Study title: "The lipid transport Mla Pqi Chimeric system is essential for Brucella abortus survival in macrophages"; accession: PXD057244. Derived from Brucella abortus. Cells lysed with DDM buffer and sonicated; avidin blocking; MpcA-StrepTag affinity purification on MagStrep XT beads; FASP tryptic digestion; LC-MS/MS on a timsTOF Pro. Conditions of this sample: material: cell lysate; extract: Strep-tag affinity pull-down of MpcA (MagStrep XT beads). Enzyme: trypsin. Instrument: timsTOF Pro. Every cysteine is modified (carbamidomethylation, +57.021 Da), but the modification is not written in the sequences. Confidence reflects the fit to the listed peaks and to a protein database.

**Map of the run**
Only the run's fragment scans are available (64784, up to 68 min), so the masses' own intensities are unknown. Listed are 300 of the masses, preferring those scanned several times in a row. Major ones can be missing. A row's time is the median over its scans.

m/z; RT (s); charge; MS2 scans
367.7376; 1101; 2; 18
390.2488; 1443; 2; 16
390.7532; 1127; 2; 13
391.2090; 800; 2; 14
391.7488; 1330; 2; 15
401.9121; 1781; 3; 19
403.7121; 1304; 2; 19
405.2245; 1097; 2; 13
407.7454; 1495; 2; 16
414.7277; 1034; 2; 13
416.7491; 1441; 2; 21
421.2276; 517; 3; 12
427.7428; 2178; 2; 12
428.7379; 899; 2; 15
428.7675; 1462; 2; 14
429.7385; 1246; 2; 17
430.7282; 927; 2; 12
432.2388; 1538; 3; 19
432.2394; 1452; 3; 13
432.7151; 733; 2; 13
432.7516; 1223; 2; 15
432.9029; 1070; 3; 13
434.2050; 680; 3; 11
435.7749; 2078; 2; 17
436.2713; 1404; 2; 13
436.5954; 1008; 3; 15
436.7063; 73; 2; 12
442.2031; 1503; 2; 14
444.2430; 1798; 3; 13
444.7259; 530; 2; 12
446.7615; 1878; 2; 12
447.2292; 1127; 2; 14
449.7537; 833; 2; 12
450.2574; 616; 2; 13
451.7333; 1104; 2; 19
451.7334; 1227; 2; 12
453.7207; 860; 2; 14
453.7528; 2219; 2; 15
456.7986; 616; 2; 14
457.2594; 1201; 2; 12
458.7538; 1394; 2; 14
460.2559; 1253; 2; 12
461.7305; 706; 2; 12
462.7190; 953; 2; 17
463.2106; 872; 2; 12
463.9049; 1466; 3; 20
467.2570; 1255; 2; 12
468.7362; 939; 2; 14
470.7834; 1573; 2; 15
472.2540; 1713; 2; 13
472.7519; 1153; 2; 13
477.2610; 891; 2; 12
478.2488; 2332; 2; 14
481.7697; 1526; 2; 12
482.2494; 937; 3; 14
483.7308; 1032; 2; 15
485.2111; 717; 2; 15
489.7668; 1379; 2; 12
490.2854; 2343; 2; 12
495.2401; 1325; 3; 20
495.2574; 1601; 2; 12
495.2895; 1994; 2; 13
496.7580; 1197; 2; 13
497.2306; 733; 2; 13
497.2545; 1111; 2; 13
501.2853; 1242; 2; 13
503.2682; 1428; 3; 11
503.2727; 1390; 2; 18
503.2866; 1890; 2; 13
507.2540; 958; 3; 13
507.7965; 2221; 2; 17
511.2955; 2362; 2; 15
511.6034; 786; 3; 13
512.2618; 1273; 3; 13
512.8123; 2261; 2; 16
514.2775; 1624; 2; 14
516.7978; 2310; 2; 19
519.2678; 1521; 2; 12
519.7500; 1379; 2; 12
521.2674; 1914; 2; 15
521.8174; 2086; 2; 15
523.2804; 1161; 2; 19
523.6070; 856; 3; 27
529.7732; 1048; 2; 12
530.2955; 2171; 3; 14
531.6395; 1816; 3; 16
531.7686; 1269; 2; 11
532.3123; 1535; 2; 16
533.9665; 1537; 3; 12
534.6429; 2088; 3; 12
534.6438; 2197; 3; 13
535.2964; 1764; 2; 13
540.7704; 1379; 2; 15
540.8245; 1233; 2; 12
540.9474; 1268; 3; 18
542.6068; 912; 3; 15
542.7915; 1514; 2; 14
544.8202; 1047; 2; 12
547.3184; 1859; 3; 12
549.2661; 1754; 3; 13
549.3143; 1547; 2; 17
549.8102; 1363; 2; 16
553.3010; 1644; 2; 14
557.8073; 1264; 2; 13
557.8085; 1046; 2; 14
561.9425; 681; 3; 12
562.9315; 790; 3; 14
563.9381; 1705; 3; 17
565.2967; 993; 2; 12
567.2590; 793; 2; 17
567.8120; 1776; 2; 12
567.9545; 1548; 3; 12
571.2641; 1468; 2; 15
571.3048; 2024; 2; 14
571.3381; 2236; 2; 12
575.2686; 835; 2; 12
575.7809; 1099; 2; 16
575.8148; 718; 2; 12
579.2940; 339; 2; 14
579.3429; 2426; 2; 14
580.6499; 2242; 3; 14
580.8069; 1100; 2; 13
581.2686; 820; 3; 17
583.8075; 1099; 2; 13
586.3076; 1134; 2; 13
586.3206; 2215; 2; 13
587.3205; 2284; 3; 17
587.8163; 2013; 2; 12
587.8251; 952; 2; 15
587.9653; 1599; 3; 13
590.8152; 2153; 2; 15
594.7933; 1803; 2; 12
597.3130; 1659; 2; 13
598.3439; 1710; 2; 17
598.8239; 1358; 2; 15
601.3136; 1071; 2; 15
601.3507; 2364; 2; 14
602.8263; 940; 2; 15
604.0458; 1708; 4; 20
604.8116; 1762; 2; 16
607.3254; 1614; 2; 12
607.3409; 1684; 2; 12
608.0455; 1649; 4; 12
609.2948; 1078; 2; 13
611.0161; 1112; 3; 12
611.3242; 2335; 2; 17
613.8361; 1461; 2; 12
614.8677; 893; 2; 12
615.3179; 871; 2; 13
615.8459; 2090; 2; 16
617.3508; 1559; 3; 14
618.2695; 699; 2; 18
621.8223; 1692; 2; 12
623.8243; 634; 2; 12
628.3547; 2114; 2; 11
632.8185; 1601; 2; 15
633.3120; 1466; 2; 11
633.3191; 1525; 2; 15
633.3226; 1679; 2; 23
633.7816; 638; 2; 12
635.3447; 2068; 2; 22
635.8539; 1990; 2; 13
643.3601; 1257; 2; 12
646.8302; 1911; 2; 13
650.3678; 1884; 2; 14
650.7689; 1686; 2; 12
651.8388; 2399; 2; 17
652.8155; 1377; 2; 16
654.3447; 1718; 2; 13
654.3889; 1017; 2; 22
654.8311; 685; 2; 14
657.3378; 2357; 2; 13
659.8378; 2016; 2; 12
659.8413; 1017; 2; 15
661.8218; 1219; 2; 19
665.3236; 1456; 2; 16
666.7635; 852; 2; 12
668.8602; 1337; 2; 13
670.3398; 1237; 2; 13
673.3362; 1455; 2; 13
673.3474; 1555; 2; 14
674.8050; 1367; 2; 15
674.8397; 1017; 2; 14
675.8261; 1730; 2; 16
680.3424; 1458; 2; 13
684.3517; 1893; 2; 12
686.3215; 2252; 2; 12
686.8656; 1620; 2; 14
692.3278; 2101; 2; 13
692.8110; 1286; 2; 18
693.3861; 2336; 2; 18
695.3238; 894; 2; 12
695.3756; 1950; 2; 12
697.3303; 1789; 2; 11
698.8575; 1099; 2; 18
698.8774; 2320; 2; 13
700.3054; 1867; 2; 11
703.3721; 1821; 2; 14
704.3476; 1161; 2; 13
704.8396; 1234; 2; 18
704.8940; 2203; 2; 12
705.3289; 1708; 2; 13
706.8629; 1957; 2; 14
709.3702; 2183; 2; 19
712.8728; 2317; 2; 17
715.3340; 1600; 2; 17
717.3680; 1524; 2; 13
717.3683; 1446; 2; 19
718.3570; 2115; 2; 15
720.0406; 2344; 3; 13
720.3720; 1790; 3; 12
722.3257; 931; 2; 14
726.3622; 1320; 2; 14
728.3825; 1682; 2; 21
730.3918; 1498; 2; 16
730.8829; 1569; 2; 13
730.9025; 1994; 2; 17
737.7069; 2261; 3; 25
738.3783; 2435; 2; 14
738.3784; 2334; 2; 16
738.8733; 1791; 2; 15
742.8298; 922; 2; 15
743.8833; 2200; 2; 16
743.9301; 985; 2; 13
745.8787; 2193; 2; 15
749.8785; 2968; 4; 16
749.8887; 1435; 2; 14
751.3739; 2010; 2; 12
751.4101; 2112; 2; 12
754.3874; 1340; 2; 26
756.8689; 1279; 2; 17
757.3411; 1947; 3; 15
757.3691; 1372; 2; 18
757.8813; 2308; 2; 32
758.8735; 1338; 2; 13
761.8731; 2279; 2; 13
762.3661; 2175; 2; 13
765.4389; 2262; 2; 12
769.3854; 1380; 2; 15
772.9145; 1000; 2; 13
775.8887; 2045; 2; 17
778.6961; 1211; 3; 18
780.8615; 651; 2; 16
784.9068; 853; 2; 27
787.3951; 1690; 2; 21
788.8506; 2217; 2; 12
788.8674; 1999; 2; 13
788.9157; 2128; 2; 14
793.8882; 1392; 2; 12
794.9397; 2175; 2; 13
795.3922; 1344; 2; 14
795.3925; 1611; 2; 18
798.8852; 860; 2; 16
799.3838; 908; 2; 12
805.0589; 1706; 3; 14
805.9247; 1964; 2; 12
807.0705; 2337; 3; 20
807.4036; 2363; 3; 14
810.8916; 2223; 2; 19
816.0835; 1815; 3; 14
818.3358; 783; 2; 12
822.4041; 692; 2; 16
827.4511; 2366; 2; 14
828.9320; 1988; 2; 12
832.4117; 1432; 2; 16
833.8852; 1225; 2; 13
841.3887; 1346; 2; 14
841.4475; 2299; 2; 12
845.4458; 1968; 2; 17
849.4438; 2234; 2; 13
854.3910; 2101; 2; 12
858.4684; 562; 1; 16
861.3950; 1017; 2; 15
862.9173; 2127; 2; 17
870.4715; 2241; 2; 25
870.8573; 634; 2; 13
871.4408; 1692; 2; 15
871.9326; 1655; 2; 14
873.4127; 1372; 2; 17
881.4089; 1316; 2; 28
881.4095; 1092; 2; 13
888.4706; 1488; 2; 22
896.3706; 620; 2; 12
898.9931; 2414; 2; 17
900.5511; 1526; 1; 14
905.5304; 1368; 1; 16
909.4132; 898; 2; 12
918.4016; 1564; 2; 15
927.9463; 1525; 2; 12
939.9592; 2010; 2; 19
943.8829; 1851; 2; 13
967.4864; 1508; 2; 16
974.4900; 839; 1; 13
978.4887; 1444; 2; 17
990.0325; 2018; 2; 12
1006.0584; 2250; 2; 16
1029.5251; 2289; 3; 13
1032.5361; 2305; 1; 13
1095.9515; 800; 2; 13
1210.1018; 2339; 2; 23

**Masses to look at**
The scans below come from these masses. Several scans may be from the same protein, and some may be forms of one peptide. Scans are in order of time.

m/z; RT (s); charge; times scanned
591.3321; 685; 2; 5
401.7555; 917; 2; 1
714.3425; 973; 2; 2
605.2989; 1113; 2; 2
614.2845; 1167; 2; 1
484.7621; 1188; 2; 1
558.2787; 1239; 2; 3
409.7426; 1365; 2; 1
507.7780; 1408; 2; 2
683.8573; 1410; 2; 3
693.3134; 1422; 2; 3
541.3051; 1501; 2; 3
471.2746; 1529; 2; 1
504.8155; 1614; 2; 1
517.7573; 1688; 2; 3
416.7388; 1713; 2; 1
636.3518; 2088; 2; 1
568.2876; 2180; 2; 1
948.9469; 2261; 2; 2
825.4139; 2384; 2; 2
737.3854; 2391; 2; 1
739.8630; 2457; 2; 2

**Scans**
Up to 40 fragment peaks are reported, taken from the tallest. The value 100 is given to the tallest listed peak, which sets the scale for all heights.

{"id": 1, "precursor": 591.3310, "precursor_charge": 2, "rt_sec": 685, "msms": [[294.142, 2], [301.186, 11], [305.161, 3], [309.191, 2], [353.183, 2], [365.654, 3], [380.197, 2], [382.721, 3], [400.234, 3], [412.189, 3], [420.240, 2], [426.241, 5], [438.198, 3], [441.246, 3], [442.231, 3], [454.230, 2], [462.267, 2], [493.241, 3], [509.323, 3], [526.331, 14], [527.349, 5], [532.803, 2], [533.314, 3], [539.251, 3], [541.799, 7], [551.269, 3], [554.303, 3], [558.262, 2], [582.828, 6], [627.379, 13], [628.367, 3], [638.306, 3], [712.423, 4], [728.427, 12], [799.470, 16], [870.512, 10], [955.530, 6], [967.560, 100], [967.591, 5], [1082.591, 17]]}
Labelled peaks: b3-H2O 294.142, y3 301.186, y8(2+) 400.234, b9(2+) 441.246, PAATT internal 442.231, b5 454.230, y5 526.331, y11(2+) 541.799, prec-NH3(2+) 582.828, y6 627.379, b7-H2O 638.306, y7 728.427, y8 799.470, y9 870.512, y10 967.560, y11 1082.591
Candidate: VDPAATTPKPGK, probability 0.99
Source protein: GTP pyrophosphokinase rsh (rsh, Q57E90)

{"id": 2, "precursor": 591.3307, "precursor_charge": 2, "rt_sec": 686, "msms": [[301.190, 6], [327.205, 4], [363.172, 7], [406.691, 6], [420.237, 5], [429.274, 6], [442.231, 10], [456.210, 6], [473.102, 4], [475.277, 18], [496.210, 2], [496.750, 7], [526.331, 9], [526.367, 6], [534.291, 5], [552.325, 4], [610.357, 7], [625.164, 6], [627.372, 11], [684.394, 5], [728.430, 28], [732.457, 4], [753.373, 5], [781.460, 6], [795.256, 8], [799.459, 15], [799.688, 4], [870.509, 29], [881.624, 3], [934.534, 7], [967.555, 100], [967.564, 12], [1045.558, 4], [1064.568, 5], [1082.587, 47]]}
Same precursor as scan 1 and at about the same time. The peaks in common include that scan's y3, y5, y6, y7, y8, y9, y10 and y11.
Labelled peaks: y3 301.190, y4 429.274, PAATT internal 442.231, y10-H2O(2+) 475.277, y5 526.331, y6-NH3 610.357, y6 627.372, y7 728.430, b8 753.373, y8-H2O 781.460, y8 799.459, y9 870.509, y10 967.555, y11-H2O 1064.568, y11 1082.587
Candidate: VDPAATTPKPGK, probability 0.99
Source protein: GTP pyrophosphokinase rsh (rsh, Q57E90)

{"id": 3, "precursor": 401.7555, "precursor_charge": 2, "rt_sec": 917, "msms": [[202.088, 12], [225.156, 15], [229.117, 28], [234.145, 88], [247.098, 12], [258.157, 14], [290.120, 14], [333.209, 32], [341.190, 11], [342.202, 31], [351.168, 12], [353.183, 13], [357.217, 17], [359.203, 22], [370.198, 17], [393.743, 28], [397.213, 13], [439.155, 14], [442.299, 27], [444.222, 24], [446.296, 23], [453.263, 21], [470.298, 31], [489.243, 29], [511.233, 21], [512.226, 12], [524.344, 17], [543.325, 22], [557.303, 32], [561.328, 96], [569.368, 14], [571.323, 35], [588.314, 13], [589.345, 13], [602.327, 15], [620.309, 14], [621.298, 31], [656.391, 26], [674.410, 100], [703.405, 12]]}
Labelled peaks: b2-NH3 225.156, LD internal 229.117, y2 234.145, y3 333.209, LDL internal 342.202, b3 357.217, y4 446.296, b4-NH3 453.263, b4 470.298, y5 561.328, b5 569.368, b6 656.391, y6 674.410
Candidate: KLDLVSK, probability 0.99
Source protein: GTP pyrophosphokinase rsh (rsh, Q57E90)

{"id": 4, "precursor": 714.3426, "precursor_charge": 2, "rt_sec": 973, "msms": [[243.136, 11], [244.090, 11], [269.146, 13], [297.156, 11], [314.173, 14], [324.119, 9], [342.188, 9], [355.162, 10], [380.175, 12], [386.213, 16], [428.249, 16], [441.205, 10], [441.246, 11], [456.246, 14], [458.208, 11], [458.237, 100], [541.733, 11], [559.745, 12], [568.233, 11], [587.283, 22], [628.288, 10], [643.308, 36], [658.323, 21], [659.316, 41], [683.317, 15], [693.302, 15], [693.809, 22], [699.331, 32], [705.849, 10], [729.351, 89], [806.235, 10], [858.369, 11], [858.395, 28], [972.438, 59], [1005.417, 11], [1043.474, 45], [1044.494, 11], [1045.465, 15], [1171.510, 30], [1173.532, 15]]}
Labelled peaks: LE internal 243.136, ALE internal 314.173, AEPG internal 355.162, a5 428.249, y4-NH3 441.205, b5 456.246, y4 458.237, y5 587.283, y12(2+) 643.308, y6 658.323, b7 699.331, y7 729.351, y8 858.395, y9 972.438, y10 1043.474
Candidate: AALEANEAAEPGER, probability 0.99
Source protein: Tyrosine recombinase XerD (xerD, P0C122)

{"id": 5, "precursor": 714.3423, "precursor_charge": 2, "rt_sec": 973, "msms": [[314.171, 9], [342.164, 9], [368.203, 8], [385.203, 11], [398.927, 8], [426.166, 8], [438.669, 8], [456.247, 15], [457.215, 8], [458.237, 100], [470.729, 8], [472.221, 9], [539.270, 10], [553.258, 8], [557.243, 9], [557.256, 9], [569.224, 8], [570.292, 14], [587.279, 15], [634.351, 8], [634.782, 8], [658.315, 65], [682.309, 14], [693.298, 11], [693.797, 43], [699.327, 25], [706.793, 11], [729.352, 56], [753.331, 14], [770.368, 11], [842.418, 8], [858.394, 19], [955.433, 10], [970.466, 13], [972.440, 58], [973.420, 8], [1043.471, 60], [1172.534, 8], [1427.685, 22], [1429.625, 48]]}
Same precursor as scan 4 and at about the same time. Shared peaks include that scan's b7, y4, y5, y6, y7, y8, y9 and y10.
Labelled peaks: ALE internal 314.171, b4 385.203, b5 456.247, y4 458.237, b6-NH3 553.258, b6 570.292, y5 587.279, y12-NH3(2+) 634.782, y6 658.315, b7-NH3 682.309, b7 699.327, y7 729.352, b8-NH3 753.331, b8 770.368, y8 858.394, y9 972.440, y10 1043.471, y11 1172.534, prec 1427.685
Candidate: AALEANEAAEPGER, probability 0.99
Source protein: Tyrosine recombinase XerD (xerD, P0C122)

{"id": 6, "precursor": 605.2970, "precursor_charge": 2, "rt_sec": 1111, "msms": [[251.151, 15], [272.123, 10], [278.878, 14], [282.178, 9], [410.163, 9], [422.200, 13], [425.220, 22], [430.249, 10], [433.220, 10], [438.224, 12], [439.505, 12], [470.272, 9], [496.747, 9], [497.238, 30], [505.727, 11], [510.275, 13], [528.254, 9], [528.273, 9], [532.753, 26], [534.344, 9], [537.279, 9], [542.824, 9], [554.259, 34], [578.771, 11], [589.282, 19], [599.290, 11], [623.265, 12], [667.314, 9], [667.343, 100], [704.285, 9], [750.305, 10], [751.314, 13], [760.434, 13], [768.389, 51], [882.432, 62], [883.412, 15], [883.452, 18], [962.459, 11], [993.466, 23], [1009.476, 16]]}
Labelled peaks: y3 425.220, y8-H2O(2+) 496.747, y8-NH3(2+) 497.238, y9-NH3(2+) 532.753, y4 554.259, y5 667.343, y6 768.389, y7 882.432, y8-NH3 993.466
Candidate: GAAQNTLESYR, probability 0.99
Source protein: Tyrosine recombinase XerD (xerD, P0C122)

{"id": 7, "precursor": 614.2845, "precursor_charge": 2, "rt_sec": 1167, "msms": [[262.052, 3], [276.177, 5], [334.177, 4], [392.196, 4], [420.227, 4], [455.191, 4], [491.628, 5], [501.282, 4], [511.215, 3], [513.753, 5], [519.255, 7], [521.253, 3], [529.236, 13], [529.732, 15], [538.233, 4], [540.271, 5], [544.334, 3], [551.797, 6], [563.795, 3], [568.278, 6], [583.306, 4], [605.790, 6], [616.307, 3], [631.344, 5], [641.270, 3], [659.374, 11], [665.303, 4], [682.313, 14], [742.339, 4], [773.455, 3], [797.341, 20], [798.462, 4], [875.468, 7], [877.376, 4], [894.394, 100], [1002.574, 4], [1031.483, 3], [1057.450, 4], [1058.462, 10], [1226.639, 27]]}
Labelled peaks: b3 334.177, y4 519.255, y8(2+) 529.236, y5 682.313, y6 797.341, y7-NH3 877.376, y7 894.394, y8 1057.450
Candidate: AVYPDYQDTR, probability 0.99
Source protein: GTP pyrophosphokinase rsh (rsh, Q57E90)

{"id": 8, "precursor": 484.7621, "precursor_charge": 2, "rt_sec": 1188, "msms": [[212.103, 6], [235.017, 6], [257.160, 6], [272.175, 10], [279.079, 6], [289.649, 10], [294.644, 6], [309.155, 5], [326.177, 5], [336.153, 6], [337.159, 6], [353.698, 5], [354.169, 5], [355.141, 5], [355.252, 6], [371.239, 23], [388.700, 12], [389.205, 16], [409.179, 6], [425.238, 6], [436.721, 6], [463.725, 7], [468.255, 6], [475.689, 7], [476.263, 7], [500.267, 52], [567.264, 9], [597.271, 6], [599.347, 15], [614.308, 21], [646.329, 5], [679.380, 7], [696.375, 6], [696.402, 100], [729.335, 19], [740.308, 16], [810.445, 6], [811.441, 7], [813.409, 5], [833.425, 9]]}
Labelled peaks: y2-NH3 257.160, y3 371.239, DLPV internal 425.238, y5 599.347, y6-NH3 679.380, y6 696.402, y7 810.445
Candidate: GTNPDLPVR, probability 0.99
Source protein: GTP pyrophosphokinase rsh (rsh, Q57E90)

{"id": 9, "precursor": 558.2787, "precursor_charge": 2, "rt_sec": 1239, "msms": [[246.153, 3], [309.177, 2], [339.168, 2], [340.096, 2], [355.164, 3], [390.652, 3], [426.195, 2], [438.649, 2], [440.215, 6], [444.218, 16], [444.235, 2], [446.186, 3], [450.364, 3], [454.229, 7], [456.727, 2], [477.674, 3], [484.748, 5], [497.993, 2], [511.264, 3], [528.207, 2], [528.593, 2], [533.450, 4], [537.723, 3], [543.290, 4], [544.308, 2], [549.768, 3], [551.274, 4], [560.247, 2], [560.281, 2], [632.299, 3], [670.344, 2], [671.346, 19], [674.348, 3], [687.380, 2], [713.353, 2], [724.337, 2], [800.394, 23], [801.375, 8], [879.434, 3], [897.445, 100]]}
Labelled peaks: APEG internal 355.164, y9-H2O(2+) 440.215, y4 444.218, PEGAV internal 454.229, y10(2+) 484.748, y5 543.290, prec-NH3(2+) 549.768, y7 671.346, y8 800.394, y9-H2O 879.434, y9 897.445
Candidate: FAPEGAVPGDR, probability 0.99
Source protein: GTP pyrophosphokinase rsh (rsh, Q57E90)

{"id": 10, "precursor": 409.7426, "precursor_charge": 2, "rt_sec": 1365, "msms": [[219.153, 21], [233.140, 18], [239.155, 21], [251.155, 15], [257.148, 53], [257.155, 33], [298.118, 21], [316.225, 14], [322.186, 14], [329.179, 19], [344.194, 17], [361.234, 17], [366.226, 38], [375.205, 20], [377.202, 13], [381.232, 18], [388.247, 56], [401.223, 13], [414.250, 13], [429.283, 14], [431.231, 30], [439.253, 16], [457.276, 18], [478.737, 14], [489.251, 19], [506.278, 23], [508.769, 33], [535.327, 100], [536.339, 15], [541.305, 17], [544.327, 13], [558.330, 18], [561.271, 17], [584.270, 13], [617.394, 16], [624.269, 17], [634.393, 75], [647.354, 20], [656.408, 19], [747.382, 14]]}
Labelled peaks: PVF internal 344.194, y6(2+) 366.226, prec-NH3(2+) 401.223, b4 431.231, y4 535.327, y5 634.393
Candidate: SPVFLQK, probability 0.95
Source protein: Orotate phosphoribosyltransferase (pyrE, Q57E89)

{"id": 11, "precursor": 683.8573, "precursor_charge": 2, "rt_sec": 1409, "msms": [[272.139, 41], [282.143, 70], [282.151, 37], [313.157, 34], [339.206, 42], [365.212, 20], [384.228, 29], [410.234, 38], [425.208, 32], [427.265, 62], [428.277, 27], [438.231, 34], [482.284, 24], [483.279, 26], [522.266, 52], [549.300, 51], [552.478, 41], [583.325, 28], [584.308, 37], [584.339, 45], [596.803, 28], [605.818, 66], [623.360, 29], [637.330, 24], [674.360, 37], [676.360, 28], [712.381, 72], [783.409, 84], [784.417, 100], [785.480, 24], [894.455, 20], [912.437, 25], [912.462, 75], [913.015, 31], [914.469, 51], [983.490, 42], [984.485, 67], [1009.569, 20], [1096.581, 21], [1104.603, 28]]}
Labelled peaks: b4 384.228, b5-NH3 438.231, y4 482.284, y5 583.325, b6 584.308, b12(2+) 596.803, y11(2+) 605.818, b7-H2O 637.330, y6 712.381, y7 783.409, y8-H2O 894.455, y8 912.462, y9 983.490, y10 1096.581
Candidate: GVNLAEAETGHIR, probability 0.99
Source protein: Tyrosine recombinase XerD (xerD, P0C122)

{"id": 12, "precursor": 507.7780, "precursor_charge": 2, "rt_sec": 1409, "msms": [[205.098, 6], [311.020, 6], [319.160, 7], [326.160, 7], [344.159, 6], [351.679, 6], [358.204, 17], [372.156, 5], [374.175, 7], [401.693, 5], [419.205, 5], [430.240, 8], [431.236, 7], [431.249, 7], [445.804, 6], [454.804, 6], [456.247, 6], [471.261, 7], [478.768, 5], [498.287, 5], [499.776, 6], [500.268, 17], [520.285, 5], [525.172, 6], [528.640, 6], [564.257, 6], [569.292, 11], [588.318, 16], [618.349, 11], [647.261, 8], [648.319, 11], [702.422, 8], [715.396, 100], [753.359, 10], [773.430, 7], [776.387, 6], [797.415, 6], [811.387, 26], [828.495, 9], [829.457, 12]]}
Labelled peaks: y7(2+) 358.204, PSADVV internal 569.292, y6 618.349, y7 715.396, y8 828.495
Candidate: GELPSADVVK, probability 0.90
Source protein: GTP pyrophosphokinase rsh (rsh, Q57E90)

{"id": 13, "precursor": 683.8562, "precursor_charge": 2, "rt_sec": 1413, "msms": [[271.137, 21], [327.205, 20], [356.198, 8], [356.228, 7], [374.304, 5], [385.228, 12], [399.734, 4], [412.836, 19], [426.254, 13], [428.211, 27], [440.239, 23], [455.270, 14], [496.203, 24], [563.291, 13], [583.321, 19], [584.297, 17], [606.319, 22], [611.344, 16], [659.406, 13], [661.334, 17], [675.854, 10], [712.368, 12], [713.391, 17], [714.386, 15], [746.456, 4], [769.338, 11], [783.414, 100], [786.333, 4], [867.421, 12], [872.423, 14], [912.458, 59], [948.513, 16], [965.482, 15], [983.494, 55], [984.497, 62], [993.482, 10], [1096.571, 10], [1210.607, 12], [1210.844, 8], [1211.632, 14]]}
The same precursor as scan 11 and at about the same time. The peaks in common include that scan's b6, y5, y6, y7, y8, y9 and y10.
Labelled peaks: b3 271.137, NLAE internal 428.211, b5 455.270, y5 583.321, b6 584.297, y6 712.368, y7 783.414, b9-H2O 867.421, y8 912.458, y9-H2O 965.482, y9 983.494, y9 iso1 984.497, y10 1096.571, y11 1210.607
Candidate: GVNLAEAETGHIR, probability 0.99
Source protein: Tyrosine recombinase XerD (xerD, P0C122)

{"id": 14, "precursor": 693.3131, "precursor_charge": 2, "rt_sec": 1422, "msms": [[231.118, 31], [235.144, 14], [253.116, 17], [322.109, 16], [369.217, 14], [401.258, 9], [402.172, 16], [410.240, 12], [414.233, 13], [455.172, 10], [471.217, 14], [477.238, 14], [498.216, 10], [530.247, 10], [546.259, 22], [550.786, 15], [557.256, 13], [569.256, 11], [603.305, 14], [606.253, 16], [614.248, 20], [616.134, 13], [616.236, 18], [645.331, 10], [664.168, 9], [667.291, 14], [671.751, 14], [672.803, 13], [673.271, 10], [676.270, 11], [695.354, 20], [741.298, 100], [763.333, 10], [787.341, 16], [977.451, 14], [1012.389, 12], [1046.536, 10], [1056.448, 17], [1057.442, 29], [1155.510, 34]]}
Labelled peaks: b2 231.118, y7(2+) 471.217, y3 498.216, b5 546.259, y9-H2O(2+) 569.256, b6 645.331, y5 741.298, y8 1056.448, y9 1155.510
Candidate: VMVDTVQDCYR, probability 0.99
Source protein: GTP pyrophosphokinase rsh (rsh, Q57E90)

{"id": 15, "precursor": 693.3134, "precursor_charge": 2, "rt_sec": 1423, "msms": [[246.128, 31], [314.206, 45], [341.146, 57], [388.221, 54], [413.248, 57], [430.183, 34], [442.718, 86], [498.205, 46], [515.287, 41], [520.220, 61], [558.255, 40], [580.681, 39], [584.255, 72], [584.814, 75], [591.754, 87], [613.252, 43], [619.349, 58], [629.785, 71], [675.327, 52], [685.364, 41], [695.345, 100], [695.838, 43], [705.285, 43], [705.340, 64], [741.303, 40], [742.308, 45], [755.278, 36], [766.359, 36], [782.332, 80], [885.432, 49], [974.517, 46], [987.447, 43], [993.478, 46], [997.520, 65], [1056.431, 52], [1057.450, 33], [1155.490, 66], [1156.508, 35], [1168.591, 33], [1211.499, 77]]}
The same precursor as scan 14 and at about the same time. Shared peaks include scan 14's y3, y5, y8 and y9.
Labelled peaks: y3 498.205, y8-NH3(2+) 520.220, y4 613.252, y5 741.303, y8 1056.431, y9 1155.490, b10 1211.499
Candidate: VMVDTVQDCYR, probability 0.99
Source protein: GTP pyrophosphokinase rsh (rsh, Q57E90)

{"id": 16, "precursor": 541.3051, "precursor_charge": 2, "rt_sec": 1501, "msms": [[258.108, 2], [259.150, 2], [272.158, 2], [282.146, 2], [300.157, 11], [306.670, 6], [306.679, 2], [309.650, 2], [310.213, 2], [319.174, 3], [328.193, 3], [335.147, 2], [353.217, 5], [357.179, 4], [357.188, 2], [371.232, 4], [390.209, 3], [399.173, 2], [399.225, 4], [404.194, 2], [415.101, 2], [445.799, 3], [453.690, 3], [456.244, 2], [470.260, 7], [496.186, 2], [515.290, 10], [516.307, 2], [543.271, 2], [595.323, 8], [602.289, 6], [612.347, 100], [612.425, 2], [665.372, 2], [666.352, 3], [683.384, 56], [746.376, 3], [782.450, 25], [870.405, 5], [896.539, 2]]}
Labelled peaks: -
Candidate: unassigned

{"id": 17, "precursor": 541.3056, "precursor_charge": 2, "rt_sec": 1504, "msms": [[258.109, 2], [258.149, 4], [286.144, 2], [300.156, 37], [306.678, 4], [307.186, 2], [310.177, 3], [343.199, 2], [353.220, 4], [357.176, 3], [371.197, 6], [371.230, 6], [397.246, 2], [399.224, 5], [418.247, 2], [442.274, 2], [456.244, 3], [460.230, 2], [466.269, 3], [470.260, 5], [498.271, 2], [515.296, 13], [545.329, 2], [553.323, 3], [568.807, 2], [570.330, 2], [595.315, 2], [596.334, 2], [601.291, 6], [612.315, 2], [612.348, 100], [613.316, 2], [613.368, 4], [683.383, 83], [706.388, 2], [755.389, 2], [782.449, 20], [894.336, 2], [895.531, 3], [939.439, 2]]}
Labelled peaks: y4(2+) 258.149, y5(2+) 306.678, b3 357.176, y3 418.247, b4 470.260, y4-NH3 498.271, y4 515.296, y5-NH3 595.315, y5 612.348
Candidate: VQELPPSRR, probability 0.85 / none of these, probability 0.15
Source protein: HTH iclR-type domain-containing protein (BruAb2_0849, Q577E4)

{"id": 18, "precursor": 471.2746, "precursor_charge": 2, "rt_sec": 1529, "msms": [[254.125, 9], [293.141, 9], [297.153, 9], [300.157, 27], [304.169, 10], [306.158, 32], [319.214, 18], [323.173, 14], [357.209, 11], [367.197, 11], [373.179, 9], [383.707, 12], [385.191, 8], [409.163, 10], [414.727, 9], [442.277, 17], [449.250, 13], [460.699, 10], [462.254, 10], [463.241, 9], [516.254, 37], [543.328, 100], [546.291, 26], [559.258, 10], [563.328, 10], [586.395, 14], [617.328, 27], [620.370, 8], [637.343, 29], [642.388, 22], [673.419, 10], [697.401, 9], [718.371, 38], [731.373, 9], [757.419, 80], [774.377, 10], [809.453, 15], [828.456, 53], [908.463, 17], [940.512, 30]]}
Labelled peaks: b3 300.157, y8(2+) 414.727, y4 442.277, y5 543.328, y6 642.388, y7 757.419, y8 828.456
Candidate: LADVTGIPR, probability 0.99
Source protein: HTH iclR-type domain-containing protein (BruAb2_0849, Q577E4)

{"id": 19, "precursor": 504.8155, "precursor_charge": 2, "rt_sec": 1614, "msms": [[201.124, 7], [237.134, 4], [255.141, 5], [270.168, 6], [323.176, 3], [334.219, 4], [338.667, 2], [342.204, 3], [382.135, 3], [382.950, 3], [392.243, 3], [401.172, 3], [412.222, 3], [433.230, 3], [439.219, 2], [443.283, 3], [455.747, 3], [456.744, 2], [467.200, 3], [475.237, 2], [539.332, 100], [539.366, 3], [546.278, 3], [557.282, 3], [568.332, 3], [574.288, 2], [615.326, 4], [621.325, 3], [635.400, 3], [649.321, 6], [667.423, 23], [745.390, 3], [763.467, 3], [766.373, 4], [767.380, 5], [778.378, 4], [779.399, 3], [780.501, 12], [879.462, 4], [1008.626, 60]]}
Labelled peaks: a2 201.124, y2-NH3 255.141, y5(2+) 270.168, y6(2+) 334.219, b3 342.204, y5 539.332, y6 667.423, y7 780.501, prec 1008.626
Candidate: DILKPGLPR, probability 0.90
Source protein: GTP pyrophosphokinase rsh (rsh, Q57E90)

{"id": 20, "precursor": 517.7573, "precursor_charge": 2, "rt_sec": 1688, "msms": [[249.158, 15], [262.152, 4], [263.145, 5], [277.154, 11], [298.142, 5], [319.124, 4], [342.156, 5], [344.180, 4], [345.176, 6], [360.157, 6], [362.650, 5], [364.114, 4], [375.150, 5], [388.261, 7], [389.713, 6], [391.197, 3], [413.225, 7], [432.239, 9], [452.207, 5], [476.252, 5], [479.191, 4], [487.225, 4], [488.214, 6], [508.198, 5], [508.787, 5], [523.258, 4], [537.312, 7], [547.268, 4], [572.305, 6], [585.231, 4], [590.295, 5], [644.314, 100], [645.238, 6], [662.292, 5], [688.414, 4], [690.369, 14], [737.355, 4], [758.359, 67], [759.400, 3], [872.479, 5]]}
Labelled peaks: a2 249.158, b2 277.154, b3 391.197, y3 432.239, y4 547.268, y5 644.314, y6 758.359
Candidate: YINPDAWR, probability 0.99
Source protein: GTP pyrophosphokinase rsh (rsh, Q57E90)

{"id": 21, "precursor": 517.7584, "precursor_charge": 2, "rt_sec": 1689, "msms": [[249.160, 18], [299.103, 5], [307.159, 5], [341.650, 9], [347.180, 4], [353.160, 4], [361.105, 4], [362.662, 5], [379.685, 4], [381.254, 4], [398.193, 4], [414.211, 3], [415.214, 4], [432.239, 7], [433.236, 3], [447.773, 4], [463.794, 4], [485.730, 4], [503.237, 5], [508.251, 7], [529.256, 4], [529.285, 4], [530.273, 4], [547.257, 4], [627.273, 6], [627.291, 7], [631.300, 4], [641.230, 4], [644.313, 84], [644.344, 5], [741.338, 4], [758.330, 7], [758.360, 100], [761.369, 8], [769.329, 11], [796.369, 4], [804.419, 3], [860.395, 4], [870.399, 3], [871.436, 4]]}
Same precursor as scan 20 and at about the same time. Recurring here: scan 20's y3, y4, y5 and y6.
Labelled peaks: a2 249.160, y6(2+) 379.685, y3-NH3 415.214, y3 432.239, y4-H2O 529.256, y4 547.257, y5-NH3 627.291, y5 644.313, y6-NH3 741.338, y6 758.360, b7 860.395, y7 871.436
Candidate: YINPDAWR, probability 0.99
Source protein: GTP pyrophosphokinase rsh (rsh, Q57E90)

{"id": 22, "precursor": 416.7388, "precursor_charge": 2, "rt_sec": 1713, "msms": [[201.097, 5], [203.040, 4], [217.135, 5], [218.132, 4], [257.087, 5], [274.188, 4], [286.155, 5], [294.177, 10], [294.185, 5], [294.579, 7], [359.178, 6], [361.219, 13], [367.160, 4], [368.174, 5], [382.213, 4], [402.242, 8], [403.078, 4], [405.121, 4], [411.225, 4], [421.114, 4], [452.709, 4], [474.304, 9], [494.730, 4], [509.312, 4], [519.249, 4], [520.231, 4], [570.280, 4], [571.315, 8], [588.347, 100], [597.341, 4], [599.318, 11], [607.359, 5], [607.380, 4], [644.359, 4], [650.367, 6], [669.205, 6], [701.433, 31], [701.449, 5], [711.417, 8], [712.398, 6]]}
Labelled peaks: a2 217.135, y2 274.188, b3 359.178, y3 361.219, y4 474.304, y5-NH3 571.315, y5 588.347, y6 701.433
Candidate: MLNISVR, probability 0.99
Source protein: Transcriptional regulator OxyR, hypothetical (BruAb2_0521, Q578J4)

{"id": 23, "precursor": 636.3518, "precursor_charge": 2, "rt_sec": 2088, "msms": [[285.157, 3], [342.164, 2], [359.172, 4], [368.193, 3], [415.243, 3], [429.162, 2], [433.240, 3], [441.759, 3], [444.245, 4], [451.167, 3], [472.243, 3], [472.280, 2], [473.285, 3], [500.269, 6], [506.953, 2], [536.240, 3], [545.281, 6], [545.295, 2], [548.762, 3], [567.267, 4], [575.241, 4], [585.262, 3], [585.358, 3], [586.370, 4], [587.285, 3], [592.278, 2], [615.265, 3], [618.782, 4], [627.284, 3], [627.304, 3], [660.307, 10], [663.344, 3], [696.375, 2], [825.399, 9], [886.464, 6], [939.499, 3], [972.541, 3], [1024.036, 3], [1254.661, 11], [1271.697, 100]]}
Labelled peaks: a4 444.245, b4 472.243, y5 473.285, y6 586.370, prec 1271.697
Candidate: KDVEDVLAAVGR, probability 0.90
Source protein: GTP pyrophosphokinase rsh (rsh, Q57E90)

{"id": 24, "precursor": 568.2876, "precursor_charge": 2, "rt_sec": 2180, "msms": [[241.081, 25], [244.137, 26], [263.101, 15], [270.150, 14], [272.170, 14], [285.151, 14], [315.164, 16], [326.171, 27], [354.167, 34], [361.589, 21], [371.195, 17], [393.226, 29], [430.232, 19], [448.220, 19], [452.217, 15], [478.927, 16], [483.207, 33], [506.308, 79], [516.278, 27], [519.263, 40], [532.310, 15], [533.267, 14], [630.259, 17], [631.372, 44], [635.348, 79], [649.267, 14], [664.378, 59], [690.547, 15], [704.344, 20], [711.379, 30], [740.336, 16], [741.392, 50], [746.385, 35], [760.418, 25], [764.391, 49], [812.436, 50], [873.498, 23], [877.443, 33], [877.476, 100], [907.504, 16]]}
Labelled peaks: b2-H2O 241.081, b3-H2O 354.167, y3 393.226, y7-H2O(2+) 430.232, b4-H2O 483.207, y4 506.308, b5 630.259, y5 635.348, y6-H2O 746.385, y6 764.391, y7 877.476
Candidate: EELEELAFR, probability 0.99
Source protein: GTP pyrophosphokinase rsh (rsh, Q57E90)

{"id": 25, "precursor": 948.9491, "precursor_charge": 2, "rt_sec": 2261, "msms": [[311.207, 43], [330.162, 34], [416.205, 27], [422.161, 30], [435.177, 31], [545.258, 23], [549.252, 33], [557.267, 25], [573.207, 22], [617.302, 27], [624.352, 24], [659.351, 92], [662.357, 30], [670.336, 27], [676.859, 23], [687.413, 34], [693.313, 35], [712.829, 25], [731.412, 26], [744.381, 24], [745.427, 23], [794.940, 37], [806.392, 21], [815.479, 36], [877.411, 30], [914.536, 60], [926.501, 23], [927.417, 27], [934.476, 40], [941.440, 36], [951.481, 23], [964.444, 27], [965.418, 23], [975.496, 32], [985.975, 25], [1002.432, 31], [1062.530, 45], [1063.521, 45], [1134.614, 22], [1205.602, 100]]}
Labelled peaks: y5-NH3 545.258, y6 659.351, y9 934.476, b10-H2O 1002.432, y10 1062.530
Candidate: MTLDTMAAQGFAPTSQAR, probability 0.60 / none of these, probability 0.40
Source protein: Tyrosine recombinase XerD (xerD, P0C122), if the peptide is right

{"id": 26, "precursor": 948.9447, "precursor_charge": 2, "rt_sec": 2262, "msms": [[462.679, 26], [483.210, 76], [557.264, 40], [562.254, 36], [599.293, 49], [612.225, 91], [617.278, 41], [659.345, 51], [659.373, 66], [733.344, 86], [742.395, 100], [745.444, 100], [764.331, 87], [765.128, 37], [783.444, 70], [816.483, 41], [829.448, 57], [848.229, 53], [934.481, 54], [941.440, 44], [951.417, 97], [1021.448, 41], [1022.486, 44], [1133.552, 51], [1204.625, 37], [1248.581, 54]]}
Labelled peaks: b5 562.254, y6 659.345, b7 764.331, y9 934.481, y11 1133.552, y12 1204.625
Candidate: MTLDTMAAQGFAPTSQAR, probability 0.90
Source protein: Tyrosine recombinase XerD (xerD, P0C122)

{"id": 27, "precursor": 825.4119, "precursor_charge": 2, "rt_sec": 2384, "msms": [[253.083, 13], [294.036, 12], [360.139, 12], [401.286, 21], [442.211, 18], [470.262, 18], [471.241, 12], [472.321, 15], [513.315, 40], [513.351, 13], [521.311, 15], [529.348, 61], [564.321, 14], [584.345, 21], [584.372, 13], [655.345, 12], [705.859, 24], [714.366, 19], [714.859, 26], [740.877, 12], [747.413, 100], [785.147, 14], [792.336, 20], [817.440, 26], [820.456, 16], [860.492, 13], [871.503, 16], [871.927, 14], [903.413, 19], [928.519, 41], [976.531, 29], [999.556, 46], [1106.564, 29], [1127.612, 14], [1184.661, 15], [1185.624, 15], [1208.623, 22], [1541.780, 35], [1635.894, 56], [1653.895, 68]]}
Labelled peaks: EET internal 360.139, y5 513.315, y6 584.345, y7 747.413, y8 860.492, b8 903.413, y10 1106.564
Candidate: IAEETMDIYAPLAGR, probability 0.90
Source protein: GTP pyrophosphokinase rsh (rsh, Q57E90)

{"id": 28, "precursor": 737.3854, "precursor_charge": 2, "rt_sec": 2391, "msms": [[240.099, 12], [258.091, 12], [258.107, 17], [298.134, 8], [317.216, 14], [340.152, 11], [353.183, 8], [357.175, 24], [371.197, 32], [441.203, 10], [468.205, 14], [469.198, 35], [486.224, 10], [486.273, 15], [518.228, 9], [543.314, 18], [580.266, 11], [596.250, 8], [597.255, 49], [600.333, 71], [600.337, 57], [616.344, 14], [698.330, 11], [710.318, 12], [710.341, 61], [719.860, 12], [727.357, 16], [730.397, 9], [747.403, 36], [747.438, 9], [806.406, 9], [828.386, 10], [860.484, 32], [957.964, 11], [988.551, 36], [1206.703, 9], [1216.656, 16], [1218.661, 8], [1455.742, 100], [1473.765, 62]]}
Labelled peaks: b2-H2O 240.099, b2 258.107, y3 317.216, b3-H2O 353.183, IDQ internal 357.175, b3 371.197, b4-H2O 468.205, b4-NH3 469.198, b4 486.224, y5 543.314, b5-NH3 597.255, y6 600.337, b6-NH3 710.341, b6 727.357, y7 747.403, y8 860.484, y9 988.551, y11 1216.656, prec 1473.765
Candidate: QEIDQLFGPEIGK, probability 0.99
Source protein: GTP pyrophosphokinase rsh (rsh, Q57E90)

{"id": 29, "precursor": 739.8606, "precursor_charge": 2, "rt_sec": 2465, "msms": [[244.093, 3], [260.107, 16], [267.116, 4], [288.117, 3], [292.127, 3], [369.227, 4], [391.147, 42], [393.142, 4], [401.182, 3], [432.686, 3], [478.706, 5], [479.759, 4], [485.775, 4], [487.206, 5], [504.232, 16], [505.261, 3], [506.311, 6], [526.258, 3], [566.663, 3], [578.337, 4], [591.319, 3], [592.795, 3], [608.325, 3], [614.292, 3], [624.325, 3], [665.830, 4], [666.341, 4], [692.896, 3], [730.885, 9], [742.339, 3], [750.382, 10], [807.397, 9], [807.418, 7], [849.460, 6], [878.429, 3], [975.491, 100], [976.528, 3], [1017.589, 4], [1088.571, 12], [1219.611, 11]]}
Labelled peaks: b2 260.107, b3 391.147, b4-NH3 487.206, b4 504.232, y4 506.311, y12-NH3(2+) 665.830, y6 750.382, y7 807.397, y8 878.429, y9 975.491, y10 1088.571, y11 1219.611
Candidate: MQMLPAGEDFLAR, probability 0.99
Source protein: Transcriptional regulator OxyR, hypothetical (BruAb2_0521, Q578J4)

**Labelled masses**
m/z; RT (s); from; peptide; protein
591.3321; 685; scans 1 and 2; VDPAATTPKPGK; rsh
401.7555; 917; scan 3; KLDLVSK; rsh
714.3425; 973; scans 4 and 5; AALEANEAAEPGER; xerD
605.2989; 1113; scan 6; GAAQNTLESYR; xerD
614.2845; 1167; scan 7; AVYPDYQDTR; rsh
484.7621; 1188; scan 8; GTNPDLPVR; rsh
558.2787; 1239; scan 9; FAPEGAVPGDR; rsh
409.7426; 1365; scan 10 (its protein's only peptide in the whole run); SPVFLQK; pyrE (rests on one peptide)
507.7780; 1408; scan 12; GELPSADVVK; rsh
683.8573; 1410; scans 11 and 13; GVNLAEAETGHIR; xerD
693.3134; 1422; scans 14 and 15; VMVDTVQDCYR; rsh
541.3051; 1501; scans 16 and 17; VQELPPSRR; HTH iclR-type domain-containing protein (Q577E4)
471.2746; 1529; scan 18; LADVTGIPR; HTH iclR-type domain-containing protein (Q577E4)
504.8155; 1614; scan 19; DILKPGLPR; rsh
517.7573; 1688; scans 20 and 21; YINPDAWR; rsh
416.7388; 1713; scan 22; MLNISVR; Transcriptional regulator OxyR, hypothetical (Q578J4)
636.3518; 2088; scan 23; KDVEDVLAAVGR; rsh
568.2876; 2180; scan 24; EELEELAFR; rsh
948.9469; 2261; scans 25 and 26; MTLDTMAAQGFAPTSQAR; xerD
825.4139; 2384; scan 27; IAEETMDIYAPLAGR; rsh
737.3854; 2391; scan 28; QEIDQLFGPEIGK; rsh
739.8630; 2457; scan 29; MQMLPAGEDFLAR; Transcriptional regulator OxyR, hypothetical (Q578J4)

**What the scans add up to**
- Scans 1, 2, 3, 7, 8, 9, 12, 14, 15, 19, 20, 21, 23, 24, 27 and 28: 13 peptides of GTP pyrophosphokinase rsh (rsh, Q57E90). These scans cover residues 83-95, 105-111, 158-172, 180-196, 265-275, 508-516, 520-551, 590-601 and 608-627 of its 750 residues.
- Scans 4, 5, 6, 11, 13 and 26: 4 peptides of Tyrosine recombinase XerD (xerD, P0C122). These scans cover residues 21-31, 45-75 and 126-139 of its 309 residues. Scan 25 may belong here too.
- Scans 17 and 18: 2 peptides of HTH iclR-type domain-containing protein (BruAb2_0849, Q577E4). These scans cover residues 90-98 and 105-113 of its 175 residues.
- Scans 22 and 29: 2 peptides of Transcriptional regulator OxyR, hypothetical (BruAb2_0521, Q578J4). These scans cover residues 1-7 and 58-70 of its 301 residues.